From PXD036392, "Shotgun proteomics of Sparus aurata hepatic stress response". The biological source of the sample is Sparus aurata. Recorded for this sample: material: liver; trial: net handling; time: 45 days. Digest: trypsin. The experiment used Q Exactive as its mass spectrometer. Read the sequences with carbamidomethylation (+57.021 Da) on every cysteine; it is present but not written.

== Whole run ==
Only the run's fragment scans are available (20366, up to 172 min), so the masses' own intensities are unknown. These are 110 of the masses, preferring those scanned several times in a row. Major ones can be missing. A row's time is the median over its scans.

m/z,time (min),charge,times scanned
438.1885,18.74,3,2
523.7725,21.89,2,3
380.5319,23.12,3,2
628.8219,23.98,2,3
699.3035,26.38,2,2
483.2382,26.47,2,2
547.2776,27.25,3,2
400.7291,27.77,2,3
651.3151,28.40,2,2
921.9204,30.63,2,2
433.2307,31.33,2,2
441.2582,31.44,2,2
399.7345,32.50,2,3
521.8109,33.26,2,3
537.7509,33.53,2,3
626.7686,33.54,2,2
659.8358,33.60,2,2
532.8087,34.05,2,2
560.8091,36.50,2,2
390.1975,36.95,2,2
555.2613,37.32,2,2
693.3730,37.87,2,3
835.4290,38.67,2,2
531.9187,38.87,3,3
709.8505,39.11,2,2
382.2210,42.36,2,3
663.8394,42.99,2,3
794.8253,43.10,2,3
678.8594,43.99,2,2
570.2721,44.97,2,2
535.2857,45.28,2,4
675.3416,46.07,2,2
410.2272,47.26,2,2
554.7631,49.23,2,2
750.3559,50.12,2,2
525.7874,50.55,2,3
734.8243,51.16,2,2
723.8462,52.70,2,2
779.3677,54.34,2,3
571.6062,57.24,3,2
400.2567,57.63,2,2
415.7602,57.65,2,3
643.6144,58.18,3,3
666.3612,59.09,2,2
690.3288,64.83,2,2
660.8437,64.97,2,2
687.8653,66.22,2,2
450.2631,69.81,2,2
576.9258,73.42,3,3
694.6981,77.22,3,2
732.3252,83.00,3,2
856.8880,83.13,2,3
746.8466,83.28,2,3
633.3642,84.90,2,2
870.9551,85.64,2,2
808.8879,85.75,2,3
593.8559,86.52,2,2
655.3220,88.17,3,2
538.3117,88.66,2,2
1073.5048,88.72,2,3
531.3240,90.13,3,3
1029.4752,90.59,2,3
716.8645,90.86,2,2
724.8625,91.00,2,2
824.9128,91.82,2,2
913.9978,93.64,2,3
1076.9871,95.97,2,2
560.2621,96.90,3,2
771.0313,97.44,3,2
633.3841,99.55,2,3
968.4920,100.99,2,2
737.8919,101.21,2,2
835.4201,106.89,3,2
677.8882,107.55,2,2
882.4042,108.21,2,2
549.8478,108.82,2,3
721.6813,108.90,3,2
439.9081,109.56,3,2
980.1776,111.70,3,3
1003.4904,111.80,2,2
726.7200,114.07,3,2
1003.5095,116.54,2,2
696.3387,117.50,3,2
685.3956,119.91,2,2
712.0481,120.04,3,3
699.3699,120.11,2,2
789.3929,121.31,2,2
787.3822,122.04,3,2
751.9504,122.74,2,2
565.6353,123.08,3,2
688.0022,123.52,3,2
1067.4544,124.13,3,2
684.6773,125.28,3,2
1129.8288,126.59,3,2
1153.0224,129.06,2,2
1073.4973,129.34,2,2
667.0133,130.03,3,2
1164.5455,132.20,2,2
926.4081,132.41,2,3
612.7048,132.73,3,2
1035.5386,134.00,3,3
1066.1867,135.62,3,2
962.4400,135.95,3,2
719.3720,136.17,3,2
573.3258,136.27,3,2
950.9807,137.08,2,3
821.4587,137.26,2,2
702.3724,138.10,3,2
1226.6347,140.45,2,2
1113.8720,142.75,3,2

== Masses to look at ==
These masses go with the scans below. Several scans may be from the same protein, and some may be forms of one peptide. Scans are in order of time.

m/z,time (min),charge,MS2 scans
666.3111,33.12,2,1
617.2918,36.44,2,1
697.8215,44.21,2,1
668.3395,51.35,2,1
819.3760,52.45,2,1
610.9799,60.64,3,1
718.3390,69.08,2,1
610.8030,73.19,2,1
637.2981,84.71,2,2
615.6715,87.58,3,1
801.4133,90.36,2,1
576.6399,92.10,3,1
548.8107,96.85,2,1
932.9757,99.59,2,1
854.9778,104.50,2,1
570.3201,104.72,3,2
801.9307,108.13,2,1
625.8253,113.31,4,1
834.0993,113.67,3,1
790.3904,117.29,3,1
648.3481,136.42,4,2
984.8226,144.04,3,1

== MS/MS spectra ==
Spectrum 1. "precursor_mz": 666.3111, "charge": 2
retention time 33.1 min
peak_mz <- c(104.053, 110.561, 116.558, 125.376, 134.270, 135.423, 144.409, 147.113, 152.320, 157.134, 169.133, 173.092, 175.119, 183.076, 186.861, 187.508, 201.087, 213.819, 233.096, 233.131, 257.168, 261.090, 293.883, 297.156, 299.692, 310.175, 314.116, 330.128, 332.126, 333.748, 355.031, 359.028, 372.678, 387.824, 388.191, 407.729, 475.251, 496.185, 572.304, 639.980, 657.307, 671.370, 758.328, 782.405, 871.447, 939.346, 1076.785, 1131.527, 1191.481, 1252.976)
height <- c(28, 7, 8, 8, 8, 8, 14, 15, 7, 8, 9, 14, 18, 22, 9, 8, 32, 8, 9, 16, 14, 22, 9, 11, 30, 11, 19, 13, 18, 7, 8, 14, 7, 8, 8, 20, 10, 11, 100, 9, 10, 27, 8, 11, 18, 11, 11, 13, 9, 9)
Peptide candidates:
- EAMEAEVPAQEK | secure, 99%
From: MICOS complex subunit MIC60 (IMMT, A0A671VUM2)
Annotated peaks: 104.053: imm. M, 147.113: y1, 173.092: a2, 183.076: b2-18, 201.087: b2, 233.096: int. ME-28, 261.090: int. ME, 297.156: int. PAQ, 314.116: b3-18, 330.128: int. EAE, 332.126: b3, 475.251: y4, 572.304: y5, 657.307: precursor-18^2, 671.370: y6, 782.405: y7-18, 871.447: y8, 1131.527: y10

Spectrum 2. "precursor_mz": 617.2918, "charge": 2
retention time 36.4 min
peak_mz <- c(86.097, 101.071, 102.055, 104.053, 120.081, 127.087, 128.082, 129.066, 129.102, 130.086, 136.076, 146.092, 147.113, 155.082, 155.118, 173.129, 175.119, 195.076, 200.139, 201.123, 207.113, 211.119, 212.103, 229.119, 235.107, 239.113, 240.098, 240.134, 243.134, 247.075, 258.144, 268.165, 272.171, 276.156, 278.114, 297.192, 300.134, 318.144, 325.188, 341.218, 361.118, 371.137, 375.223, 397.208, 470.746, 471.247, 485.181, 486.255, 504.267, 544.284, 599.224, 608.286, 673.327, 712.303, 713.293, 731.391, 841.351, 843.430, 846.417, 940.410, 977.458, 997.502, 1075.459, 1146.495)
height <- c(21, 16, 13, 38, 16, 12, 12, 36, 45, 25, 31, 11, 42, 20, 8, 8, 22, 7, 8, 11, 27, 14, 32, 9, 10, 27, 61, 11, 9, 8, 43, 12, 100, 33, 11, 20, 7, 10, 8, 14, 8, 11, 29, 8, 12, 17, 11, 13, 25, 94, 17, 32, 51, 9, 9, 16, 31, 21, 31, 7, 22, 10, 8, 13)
Peptide candidates:
- QQMDNLEVEK | secure, 99%
From: Major vault protein (MVP, A0A671WGR6)
Annotated peaks: 86.097: imm. L/I, 101.071: a1, 102.055: imm. E, 104.053: imm. M, 129.102: y1-18, 130.086: y1-17, 147.113: y1, 201.123: int. EV-28, 229.119: int. EV, 239.113: b2-18, 240.098: b2-17, 243.134: int. LE, 247.075: int. MD, 258.144: y2-18, 276.156: y2, 361.118: int. MDN, 371.137: b3-17, 375.223: y3, 471.247: int. LEVE, 485.181: b4-18, 486.255: y4-18, 504.267: y4, 599.224: b5-18, 608.286: precursor-18^2, 712.303: b6-18, 713.293: b6-17, 731.391: y6, 841.351: b7-18, 846.417: y7, 940.410: b8-18, 977.458: y8

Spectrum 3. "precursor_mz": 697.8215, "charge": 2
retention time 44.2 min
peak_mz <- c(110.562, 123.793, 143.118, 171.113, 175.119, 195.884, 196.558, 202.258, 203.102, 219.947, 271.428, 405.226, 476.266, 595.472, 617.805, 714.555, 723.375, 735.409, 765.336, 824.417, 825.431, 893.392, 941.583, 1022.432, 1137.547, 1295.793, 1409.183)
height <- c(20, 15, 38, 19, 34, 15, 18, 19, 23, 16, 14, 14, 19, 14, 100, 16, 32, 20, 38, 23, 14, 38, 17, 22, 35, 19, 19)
Peptide candidates:
- GLTTEQCEAMVR | secure, 99%
From: Cytoplasmic dynein 1 heavy chain 1 (DYNC1H1, A0A671V6I0)
Annotated peaks: 143.118: a2, 171.113: b2, 175.119: y1, 405.226: y3, 476.266: y4, 765.336: y6, 893.392: y7, 1022.432: y8

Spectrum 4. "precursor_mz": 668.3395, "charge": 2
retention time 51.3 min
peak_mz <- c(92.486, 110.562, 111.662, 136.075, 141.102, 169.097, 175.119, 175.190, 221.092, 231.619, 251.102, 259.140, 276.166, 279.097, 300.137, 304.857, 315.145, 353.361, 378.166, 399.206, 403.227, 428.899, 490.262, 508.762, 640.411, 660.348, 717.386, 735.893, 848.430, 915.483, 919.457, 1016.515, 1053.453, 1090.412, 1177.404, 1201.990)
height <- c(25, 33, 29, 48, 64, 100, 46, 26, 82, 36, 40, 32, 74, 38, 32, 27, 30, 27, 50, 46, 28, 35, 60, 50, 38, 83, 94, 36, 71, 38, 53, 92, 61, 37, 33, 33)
Peptide candidates:
- YGVPAMVQSQQK | secure, 99%
From: Aspartate--tRNA ligase, cytoplasmic (DARS1, A0A671XKG4)
Annotated peaks: 136.075: imm. Y, 221.092: b2, 300.137: int. PAM, 399.206: b4-18, 403.227: y3, 490.262: y4, 508.762: y9^2, 717.386: y6, 848.430: y7, 919.457: y8, 1016.515: y9

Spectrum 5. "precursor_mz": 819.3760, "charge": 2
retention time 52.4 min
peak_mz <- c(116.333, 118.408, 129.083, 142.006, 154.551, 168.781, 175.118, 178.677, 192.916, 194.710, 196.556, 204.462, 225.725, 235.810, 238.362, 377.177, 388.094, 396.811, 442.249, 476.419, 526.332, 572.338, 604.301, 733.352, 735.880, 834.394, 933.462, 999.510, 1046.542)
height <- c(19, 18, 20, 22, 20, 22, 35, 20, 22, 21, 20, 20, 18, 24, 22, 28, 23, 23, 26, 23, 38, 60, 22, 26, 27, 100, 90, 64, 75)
Peptide candidates:
- TDCSQLVTEQVSDR | secure, 99%
From: SUEL-type lectin domain-containing protein (LOC115584335, A0A671U3B8)
Annotated peaks: 175.118: y1, 377.177: y3, 604.301: y5, 733.352: y6, 834.394: y7, 933.462: y8, 1046.542: y9

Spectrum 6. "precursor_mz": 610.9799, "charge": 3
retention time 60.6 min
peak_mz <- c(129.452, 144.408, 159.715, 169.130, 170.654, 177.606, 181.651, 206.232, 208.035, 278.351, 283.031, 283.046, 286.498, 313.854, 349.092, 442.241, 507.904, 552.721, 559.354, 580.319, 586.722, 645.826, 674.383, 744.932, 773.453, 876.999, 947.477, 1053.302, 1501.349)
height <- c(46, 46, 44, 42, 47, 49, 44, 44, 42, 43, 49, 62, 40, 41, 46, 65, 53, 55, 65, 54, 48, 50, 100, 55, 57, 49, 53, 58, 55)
Peptide candidates:
- GGSRGQESEGLVDASIIR | uncertain, 60%
From: Major vault protein (MVP, A0A671WGR6), if the peptide is right
Annotated peaks: 559.354: y5, 580.319: y11^2, 674.383: y6, 773.453: y7

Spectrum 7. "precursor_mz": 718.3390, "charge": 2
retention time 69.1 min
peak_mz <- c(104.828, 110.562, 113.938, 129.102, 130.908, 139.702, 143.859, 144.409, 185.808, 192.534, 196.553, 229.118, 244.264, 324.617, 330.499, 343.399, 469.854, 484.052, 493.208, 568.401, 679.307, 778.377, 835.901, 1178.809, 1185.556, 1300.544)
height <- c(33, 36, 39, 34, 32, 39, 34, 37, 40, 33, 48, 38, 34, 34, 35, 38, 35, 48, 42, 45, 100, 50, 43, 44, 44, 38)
Peptide candidates:
- QDLSDVVSVCEGK | probable, 90%
From: Cytoplasmic dynein 1 heavy chain 1 (DYNC1H1, A0A671V6I0)
Annotated peaks: 129.102: y1-18, 493.208: y4, 679.307: y6, 778.377: y7

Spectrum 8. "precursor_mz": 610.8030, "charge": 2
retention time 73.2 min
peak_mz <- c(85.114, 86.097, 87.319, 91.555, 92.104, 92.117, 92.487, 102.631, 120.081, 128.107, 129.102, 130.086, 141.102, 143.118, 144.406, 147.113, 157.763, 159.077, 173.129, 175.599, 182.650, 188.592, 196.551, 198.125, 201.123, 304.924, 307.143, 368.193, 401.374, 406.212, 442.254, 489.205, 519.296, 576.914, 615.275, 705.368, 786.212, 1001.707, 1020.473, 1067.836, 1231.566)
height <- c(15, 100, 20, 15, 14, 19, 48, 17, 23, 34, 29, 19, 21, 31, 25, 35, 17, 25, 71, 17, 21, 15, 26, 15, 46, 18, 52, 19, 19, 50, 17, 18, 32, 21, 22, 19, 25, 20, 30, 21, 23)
Peptide candidates:
- VTGEEWLVCK | secure, 99%
From: Major vault protein (MVP, A0A671WGR6)
Annotated peaks: 86.097: imm. L/I, 129.102: y1-18, 130.086: y1-17, 147.113: y1, 159.077: int. TG, 173.129: a2, 201.123: b2, 307.143: y2, 406.212: y3, 519.296: y4, 705.368: y5, 1020.473: y8

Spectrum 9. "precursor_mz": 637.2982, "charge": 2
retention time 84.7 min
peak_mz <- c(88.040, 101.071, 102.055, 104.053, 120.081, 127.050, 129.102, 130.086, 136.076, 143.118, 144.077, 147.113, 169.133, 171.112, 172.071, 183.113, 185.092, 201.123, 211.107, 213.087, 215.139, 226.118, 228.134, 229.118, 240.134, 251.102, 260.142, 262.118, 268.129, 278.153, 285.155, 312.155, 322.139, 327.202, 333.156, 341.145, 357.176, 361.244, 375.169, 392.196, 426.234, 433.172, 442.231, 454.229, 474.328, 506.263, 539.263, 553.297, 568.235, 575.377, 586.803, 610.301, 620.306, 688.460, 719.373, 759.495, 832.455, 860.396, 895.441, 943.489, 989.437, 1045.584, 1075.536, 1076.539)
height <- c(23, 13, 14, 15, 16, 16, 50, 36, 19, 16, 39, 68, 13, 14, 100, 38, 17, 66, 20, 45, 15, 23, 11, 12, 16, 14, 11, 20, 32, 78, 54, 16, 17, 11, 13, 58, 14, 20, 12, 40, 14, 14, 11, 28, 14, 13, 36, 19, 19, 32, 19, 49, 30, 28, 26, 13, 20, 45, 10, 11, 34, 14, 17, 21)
Peptide candidates:
- NGLESYAFNMK | secure, 99%
From: Heat shock protein 8 (HSPA8, A0A671U983)
Annotated peaks: 102.055: imm. E, 104.053: imm. M, 120.081: imm. F, 129.102: y1-18, 130.086: y1-17, 136.076: imm. Y, 143.118: int. GL-28, 144.077: a2, 147.113: y1, 171.112: int. GL, 172.071: b2, 251.102: int. SY, 260.142: y2-18, 262.118: int. FN, 268.129: b3-17, 278.153: y2, 285.155: b3, 322.139: int. SYA, 333.156: int. AFN, 375.169: y3-17, 392.196: y3, 539.263: y4, 610.301: y5, 860.396: y7, 989.437: y8

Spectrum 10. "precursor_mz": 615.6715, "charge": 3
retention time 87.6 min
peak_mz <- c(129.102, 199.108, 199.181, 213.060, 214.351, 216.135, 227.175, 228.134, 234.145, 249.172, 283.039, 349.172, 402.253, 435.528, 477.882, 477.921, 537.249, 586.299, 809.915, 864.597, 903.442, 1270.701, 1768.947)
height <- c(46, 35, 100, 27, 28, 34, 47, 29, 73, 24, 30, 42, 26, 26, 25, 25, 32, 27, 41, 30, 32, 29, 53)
Peptide candidates:
- IIVDELRQEVISTN[Deamidated]SK | probable, 90%
From: Small ribosomal subunit protein RACK1 (RACK1, A0A671VDH3)
Annotated peaks: 129.102: y1-18, 199.181: a2, 216.135: y2-18, 227.175: b2, 234.145: y2, 349.172: y3, 537.249: y5, 809.915: y14^2

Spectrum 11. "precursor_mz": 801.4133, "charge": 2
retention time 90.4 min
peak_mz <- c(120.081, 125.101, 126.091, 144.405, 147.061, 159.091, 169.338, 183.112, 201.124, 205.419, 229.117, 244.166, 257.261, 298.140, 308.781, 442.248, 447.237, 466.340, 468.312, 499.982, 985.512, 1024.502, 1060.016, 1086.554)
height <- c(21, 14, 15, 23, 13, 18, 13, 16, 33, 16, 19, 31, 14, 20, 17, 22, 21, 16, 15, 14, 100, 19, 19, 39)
Peptide candidates:
- EVSSLTPEIQANWK | probable, 90%
From: MICOS complex subunit MIC60 (IMMT, A0A671VUM2)
Annotated peaks: 159.091: imm. W, 201.124: a2, 229.117: b2, 298.140: b3-18, 447.237: y3, 985.512: y8, 1086.554: y9

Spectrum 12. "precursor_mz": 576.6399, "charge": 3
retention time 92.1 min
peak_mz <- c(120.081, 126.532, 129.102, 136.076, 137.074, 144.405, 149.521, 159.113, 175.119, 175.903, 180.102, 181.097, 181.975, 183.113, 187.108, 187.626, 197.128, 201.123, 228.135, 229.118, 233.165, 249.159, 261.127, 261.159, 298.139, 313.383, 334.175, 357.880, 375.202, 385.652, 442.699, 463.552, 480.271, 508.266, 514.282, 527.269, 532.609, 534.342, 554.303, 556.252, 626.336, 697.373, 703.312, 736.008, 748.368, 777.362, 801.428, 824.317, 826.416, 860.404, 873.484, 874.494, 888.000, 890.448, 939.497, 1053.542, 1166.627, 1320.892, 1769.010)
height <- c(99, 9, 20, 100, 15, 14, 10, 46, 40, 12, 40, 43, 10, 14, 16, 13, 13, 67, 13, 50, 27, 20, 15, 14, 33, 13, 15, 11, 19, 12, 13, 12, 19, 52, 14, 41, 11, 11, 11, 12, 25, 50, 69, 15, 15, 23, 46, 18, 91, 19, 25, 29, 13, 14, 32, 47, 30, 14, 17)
Peptide candidates:
- VESVFLNIEAVNTHR | secure, 99%
From: 6-phosphofructo-2-kinase/fructose-2,6-bisphosphatase-like (LOC115584966, A0A671YZF2)
Annotated peaks: 120.081: imm. F, 175.119: y1, 201.123: a2, 229.118: b2, 298.139: b3-18, 334.175: int. SVF, 375.202: int. FLN, 527.269: y4, 626.336: y5, 697.373: y6, 826.416: y7, 939.497: y8, 1053.542: y9, 1166.627: y10

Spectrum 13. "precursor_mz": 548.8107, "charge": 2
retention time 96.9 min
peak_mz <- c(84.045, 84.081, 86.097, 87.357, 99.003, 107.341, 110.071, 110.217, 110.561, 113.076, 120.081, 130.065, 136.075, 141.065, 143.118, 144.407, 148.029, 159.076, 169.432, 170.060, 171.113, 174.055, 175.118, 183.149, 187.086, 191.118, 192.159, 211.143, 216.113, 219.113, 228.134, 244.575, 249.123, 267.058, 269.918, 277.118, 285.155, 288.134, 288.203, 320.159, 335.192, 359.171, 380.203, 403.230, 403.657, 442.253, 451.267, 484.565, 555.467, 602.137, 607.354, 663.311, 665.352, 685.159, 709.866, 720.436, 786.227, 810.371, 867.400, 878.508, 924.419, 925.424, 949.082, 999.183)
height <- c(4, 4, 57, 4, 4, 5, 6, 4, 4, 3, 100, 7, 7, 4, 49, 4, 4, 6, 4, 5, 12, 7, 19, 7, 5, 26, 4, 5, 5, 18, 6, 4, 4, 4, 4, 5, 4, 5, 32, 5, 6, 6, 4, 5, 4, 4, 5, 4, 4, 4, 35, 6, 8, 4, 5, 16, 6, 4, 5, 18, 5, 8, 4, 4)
Peptide candidates:
- FASALGVYLR | secure, 99%
From: 6-phosphofructo-2-kinase/fructose-2,6-bisphosphatase-like (LOC115584966, A0A671YZF2)
Annotated peaks: 86.097: imm. L/I, 120.081: imm. F, 136.075: imm. Y, 141.065: int. AS-18, 143.118: int. LG-28, 159.076: int. AS, 171.113: int. LG, 175.118: y1, 191.118: a2, 219.113: b2, 288.134: b3-18, 288.203: y2, 320.159: int. GVY, 359.171: b4-18, 451.267: y3, 607.354: y5, 720.436: y6, 878.508: y8

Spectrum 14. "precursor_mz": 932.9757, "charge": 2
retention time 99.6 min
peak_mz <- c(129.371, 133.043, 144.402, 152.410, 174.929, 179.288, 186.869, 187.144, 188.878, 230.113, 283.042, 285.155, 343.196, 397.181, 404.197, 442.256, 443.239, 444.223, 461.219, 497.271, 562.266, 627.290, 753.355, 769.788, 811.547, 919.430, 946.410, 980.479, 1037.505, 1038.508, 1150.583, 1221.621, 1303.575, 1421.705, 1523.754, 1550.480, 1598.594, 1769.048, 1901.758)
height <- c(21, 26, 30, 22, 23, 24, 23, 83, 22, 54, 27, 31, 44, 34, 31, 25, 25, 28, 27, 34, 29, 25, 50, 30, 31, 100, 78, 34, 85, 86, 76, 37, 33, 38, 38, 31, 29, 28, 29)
Peptide candidates:
- TIQTAEALGVQYEQWK | probable, 90%
From: 6-phosphofructo-2-kinase/fructose-2,6-bisphosphatase-like (LOC115584966, A0A671YZF2)
Annotated peaks: 187.144: a2, 285.155: int. GVQ, 343.196: b3, 443.239: y3-18, 444.223: y3-17, 497.271: b5-18, 627.290: b6-17, 753.355: y5, 980.479: y7, 1037.505: y8, 1038.508: y8 iso1, 1150.583: y9, 1221.621: y10, 1421.705: y12

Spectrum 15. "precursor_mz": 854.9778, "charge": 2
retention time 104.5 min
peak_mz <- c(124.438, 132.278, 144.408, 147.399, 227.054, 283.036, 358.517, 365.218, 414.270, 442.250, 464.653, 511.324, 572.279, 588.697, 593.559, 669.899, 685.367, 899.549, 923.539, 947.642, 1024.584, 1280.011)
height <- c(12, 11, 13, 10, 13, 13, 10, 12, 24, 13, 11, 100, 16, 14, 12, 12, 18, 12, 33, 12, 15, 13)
Peptide candidates:
- LFSSHLTPALMPPGLK | probable, 90%
From: Sulfotransferase (LOC115575714, A0A671Z0U9)
Annotated peaks: 365.218: int. PPGL, 414.270: y4, 511.324: y5, 572.279: b5, 685.367: b6, 923.539: y9, 1024.584: y10

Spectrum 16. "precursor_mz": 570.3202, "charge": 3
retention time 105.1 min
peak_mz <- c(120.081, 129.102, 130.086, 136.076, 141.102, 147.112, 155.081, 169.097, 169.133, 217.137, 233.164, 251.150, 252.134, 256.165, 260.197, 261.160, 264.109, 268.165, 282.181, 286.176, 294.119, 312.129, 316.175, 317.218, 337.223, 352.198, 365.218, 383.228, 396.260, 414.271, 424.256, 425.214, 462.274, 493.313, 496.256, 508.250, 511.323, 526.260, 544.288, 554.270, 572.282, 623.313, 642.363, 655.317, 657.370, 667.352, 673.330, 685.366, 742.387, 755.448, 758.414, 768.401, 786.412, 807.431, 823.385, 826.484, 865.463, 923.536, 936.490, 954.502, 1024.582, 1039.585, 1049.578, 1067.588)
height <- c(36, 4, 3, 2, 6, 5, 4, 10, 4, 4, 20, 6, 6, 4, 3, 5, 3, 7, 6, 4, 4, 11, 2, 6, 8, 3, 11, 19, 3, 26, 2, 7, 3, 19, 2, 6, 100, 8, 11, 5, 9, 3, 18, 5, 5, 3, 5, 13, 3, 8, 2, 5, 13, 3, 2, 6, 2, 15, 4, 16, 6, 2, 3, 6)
Same neutral mass as scan 15, at another charge. Shared peaks include scan 15's b5, b6, y4, y5, y9 and y10.
Peptide candidates:
- LFSSHLTPALMPPGLK | secure, 99%
From: Sulfotransferase (LOC115575714, A0A671Z0U9)
Annotated peaks: 120.081: imm. F, 129.102: y1-18, 130.086: y1-17, 141.102: int. PA-28, 147.112: y1, 155.081: int. PG, 169.097: int. PA, 233.164: a2, 251.150: int. HL, 252.134: int. PPG, 256.165: y5^2, 260.197: y2, 261.160: b2, 268.165: int. PGL, 282.181: int. PAL, 294.119: int. SSH-18, 312.129: int. SSH, 317.218: y3, 352.198: int. HLT, 365.218: int. PPGL, 383.228: int. LTPA, 396.260: y4-18, 414.271: y4, 425.214: int. SSHL, 462.274: y9^2, 511.323: y5, 544.288: a5, 554.270: b5-18, 572.282: b5, 642.363: y6, 657.370: a6, 667.352: b6-18, 685.366: b6, 755.448: y7, 758.414: a7, 768.401: b7-18, 786.412: b7, 826.484: y8, 865.463: b8-18, 923.536: y9, 936.490: b9-18, 954.502: b9, 1024.582: y10, 1049.578: b10-18, 1067.588: b10

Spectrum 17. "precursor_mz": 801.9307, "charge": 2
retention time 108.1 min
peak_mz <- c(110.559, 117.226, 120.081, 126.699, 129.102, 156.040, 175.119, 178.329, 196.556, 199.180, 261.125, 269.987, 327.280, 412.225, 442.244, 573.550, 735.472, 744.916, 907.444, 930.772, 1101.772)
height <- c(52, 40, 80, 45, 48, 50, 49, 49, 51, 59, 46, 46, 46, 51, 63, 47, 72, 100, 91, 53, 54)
Peptide candidates: unassigned

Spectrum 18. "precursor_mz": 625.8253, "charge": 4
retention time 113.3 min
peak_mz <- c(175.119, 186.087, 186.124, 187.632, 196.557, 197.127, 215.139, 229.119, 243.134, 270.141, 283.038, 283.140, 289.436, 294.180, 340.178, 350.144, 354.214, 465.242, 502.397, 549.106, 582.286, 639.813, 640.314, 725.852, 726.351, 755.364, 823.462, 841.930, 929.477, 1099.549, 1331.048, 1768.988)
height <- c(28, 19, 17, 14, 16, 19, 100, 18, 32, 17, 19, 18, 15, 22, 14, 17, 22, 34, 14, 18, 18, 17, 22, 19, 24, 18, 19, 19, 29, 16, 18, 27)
Peptide candidates:
- ELPANVEALLATPHDPLADRSDR | uncertain, 60%
From: Major vault protein (MVP, A0A671WGR6), if the peptide is right
Annotated peaks: 175.119: y1, 215.139: a2, 243.134: b2, 283.140: int. PAN, 350.144: int. PHD, 465.242: y8^2, 582.286: y10-18^2, 639.813: y11^2, 640.314: y11^2 iso1, 725.852: y13^2, 726.351: y13^2 iso1, 929.477: y8

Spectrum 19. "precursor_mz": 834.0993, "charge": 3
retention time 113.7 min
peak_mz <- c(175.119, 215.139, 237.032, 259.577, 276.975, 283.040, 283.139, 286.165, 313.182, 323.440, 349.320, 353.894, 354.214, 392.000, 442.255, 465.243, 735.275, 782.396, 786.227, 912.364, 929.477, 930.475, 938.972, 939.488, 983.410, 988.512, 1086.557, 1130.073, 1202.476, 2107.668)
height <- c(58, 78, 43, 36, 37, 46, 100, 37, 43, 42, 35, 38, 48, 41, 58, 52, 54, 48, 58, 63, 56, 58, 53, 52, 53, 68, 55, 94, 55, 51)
Peptide candidates:
- ELPANVEALLATPHDPLADRSDR | uncertain, 60%
From: Major vault protein (MVP, A0A671WGR6), if the peptide is right
Annotated peaks: 175.119: y1, 215.139: a2, 283.139: int. PAN, 465.243: y8^2, 782.396: y14^2, 929.477: y8, 930.475: y8 iso1, 938.972: y17^2, 988.512: y18^2

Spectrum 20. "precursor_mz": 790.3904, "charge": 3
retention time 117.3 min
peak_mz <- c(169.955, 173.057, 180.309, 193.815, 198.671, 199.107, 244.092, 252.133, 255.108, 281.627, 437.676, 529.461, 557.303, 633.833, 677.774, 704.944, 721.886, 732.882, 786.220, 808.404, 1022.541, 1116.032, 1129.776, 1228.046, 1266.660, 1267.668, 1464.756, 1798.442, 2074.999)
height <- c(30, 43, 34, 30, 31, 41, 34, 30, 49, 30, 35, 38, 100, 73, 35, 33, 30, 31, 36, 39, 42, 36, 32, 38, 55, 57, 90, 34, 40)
Peptide candidates:
- DGEAFGQSLPTPFTLNHPEVGR | probable, 90%
From: Adenosine deaminase RNA specific (adar, A0A671WCS5)
Annotated peaks: 173.057: b2, 557.303: y5, 633.833: y11^2, 732.882: y13^2, 808.404: y7, 1022.541: y9, 1266.660: y11, 1267.668: y11 iso1, 1464.756: y13

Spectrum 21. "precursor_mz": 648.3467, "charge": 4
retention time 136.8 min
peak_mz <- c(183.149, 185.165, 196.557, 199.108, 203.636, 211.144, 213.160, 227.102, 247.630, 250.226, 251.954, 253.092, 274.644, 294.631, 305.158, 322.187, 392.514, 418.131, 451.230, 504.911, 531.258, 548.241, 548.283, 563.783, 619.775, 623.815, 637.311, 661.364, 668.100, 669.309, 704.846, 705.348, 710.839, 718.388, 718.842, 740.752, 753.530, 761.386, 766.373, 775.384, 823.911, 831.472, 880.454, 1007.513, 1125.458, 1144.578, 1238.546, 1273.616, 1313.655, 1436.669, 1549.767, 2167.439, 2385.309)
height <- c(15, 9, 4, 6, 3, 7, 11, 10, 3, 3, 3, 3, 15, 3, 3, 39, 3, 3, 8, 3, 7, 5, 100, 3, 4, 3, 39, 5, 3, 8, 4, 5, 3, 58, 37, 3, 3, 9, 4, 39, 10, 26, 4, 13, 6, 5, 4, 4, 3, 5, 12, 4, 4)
Peptide candidates:
- VIVHDDTLNHEYLPILGLPEFR | secure, 99%
From: Aspartate aminotransferase (GOT1, A0A671W439)
Annotated peaks: 183.149: int. LP-28, 185.165: a2, 199.108: int. PE-28, 211.144: int. LP, 213.160: b2, 227.102: int. PE, 253.092: int. HD, 274.644: y4^2, 305.158: y2-17, 322.187: y2, 451.230: y3, 531.258: y4-17, 548.283: y4, 563.783: b10-18^2, 637.311: b11^2, 661.364: y5, 718.388: y6, 718.842: b12^2, 766.373: b13-18^2, 775.384: b13^2, 823.911: b14^2, 831.472: y7, 880.454: b15^2, 1007.513: b9, 1144.578: b10, 1273.616: b11, 1436.669: b12, 1549.767: b13

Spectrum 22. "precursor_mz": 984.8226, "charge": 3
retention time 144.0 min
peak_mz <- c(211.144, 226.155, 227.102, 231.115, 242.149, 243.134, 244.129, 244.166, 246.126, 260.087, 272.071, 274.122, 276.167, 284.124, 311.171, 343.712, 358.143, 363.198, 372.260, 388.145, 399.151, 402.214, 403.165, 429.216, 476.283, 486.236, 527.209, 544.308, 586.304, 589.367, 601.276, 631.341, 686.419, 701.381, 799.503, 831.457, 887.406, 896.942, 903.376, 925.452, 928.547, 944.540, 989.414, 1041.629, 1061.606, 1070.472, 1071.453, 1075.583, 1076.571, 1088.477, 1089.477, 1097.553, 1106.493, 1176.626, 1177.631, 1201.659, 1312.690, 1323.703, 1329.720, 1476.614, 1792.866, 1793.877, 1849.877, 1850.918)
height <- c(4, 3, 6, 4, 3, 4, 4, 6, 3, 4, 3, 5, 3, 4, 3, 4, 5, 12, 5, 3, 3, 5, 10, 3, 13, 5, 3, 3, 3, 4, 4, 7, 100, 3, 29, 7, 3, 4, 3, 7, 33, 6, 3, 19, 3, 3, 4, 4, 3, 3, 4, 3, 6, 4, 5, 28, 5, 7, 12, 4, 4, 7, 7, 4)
Peptide candidates:
- VVFGPEMVMLGPDEQFTMLSLSGDKPK | probable, 90%
From: Major vault protein (MVP, A0A671WGR6)
Annotated peaks: 226.155: y2-18, 244.166: y2, 372.260: y3, 544.308: y5, 631.341: y6, 831.457: y8, 896.942: y16^2, 925.452: y17^2, 944.540: y9, 1075.583: y10, 1176.626: y11, 1177.631: y11 iso1, 1323.703: y12, 1792.866: y16, 1793.877: y16 iso1

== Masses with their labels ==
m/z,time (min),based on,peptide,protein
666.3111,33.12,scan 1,EAMEAEVPAQEK,IMMT
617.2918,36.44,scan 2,QQMDNLEVEK,MVP
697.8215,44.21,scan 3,GLTTEQCEAMVR,DYNC1H1
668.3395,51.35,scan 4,YGVPAMVQSQQK,DARS1
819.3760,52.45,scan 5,TDCSQLVTEQVSDR,SUEL-type lectin domain-containing protein (A0A671U3B8)
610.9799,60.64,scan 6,GGSRGQESEGLVDASIIR (uncertain),"MVP, if the peptide is right"
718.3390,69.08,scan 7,QDLSDVVSVCEGK,DYNC1H1
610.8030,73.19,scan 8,VTGEEWLVCK,MVP
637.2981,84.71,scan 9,NGLESYAFNMK,HSPA8
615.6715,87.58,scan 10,IIVDELRQEVISTN[Deamidated]SK,RACK1
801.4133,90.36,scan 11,EVSSLTPEIQANWK,IMMT
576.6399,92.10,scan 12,VESVFLNIEAVNTHR,"6-phosphofructo-2-kinase/fructose-2,6-bisphosphatase-like (A0A671YZF2)"
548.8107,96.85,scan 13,FASALGVYLR,"6-phosphofructo-2-kinase/fructose-2,6-bisphosphatase-like (A0A671YZF2)"
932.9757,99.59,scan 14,TIQTAEALGVQYEQWK,"6-phosphofructo-2-kinase/fructose-2,6-bisphosphatase-like (A0A671YZF2)"
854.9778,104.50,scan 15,LFSSHLTPALMPPGLK,Sulfotransferase (A0A671Z0U9)
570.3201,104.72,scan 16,LFSSHLTPALMPPGLK,Sulfotransferase (A0A671Z0U9)
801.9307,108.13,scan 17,unknown,-
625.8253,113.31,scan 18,ELPANVEALLATPHDPLADRSDR (uncertain),"MVP, if the peptide is right"
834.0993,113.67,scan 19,ELPANVEALLATPHDPLADRSDR (uncertain),"MVP, if the peptide is right"
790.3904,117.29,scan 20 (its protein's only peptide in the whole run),DGEAFGQSLPTPFTLNHPEVGR,adar (rests on one peptide)
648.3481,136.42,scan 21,VIVHDDTLNHEYLPILGLPEFR,GOT1
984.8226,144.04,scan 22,VVFGPEMVMLGPDEQFTMLSLSGDKPK,MVP

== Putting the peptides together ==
- Scans 1 and 11: 2 peptides of MICOS complex subunit MIC60 (IMMT, A0A671VUM2). These scans cover residues 267-278 and 380-393 of its 759 residues.
- Scans 2, 8 and 22: 3 peptides of Major vault protein (MVP, A0A671WGR6). These scans cover residues 204-213, 511-537 and 795-804 of its 882 residues. Scans 6, 18 and 19 may belong here too.
- Scans 3 and 7: 2 peptides of Cytoplasmic dynein 1 heavy chain 1 (DYNC1H1, A0A671V6I0). These scans cover residues 3922-3933 and 4424-4436 of its 4640 residues.
- Scans 12, 13 and 14: 3 peptides of 6-phosphofructo-2-kinase/fructose-2,6-bisphosphatase-like (LOC115584966, A0A671YZF2). These scans cover residues 274-283, 300-315 and 425-439 of its 462 residues.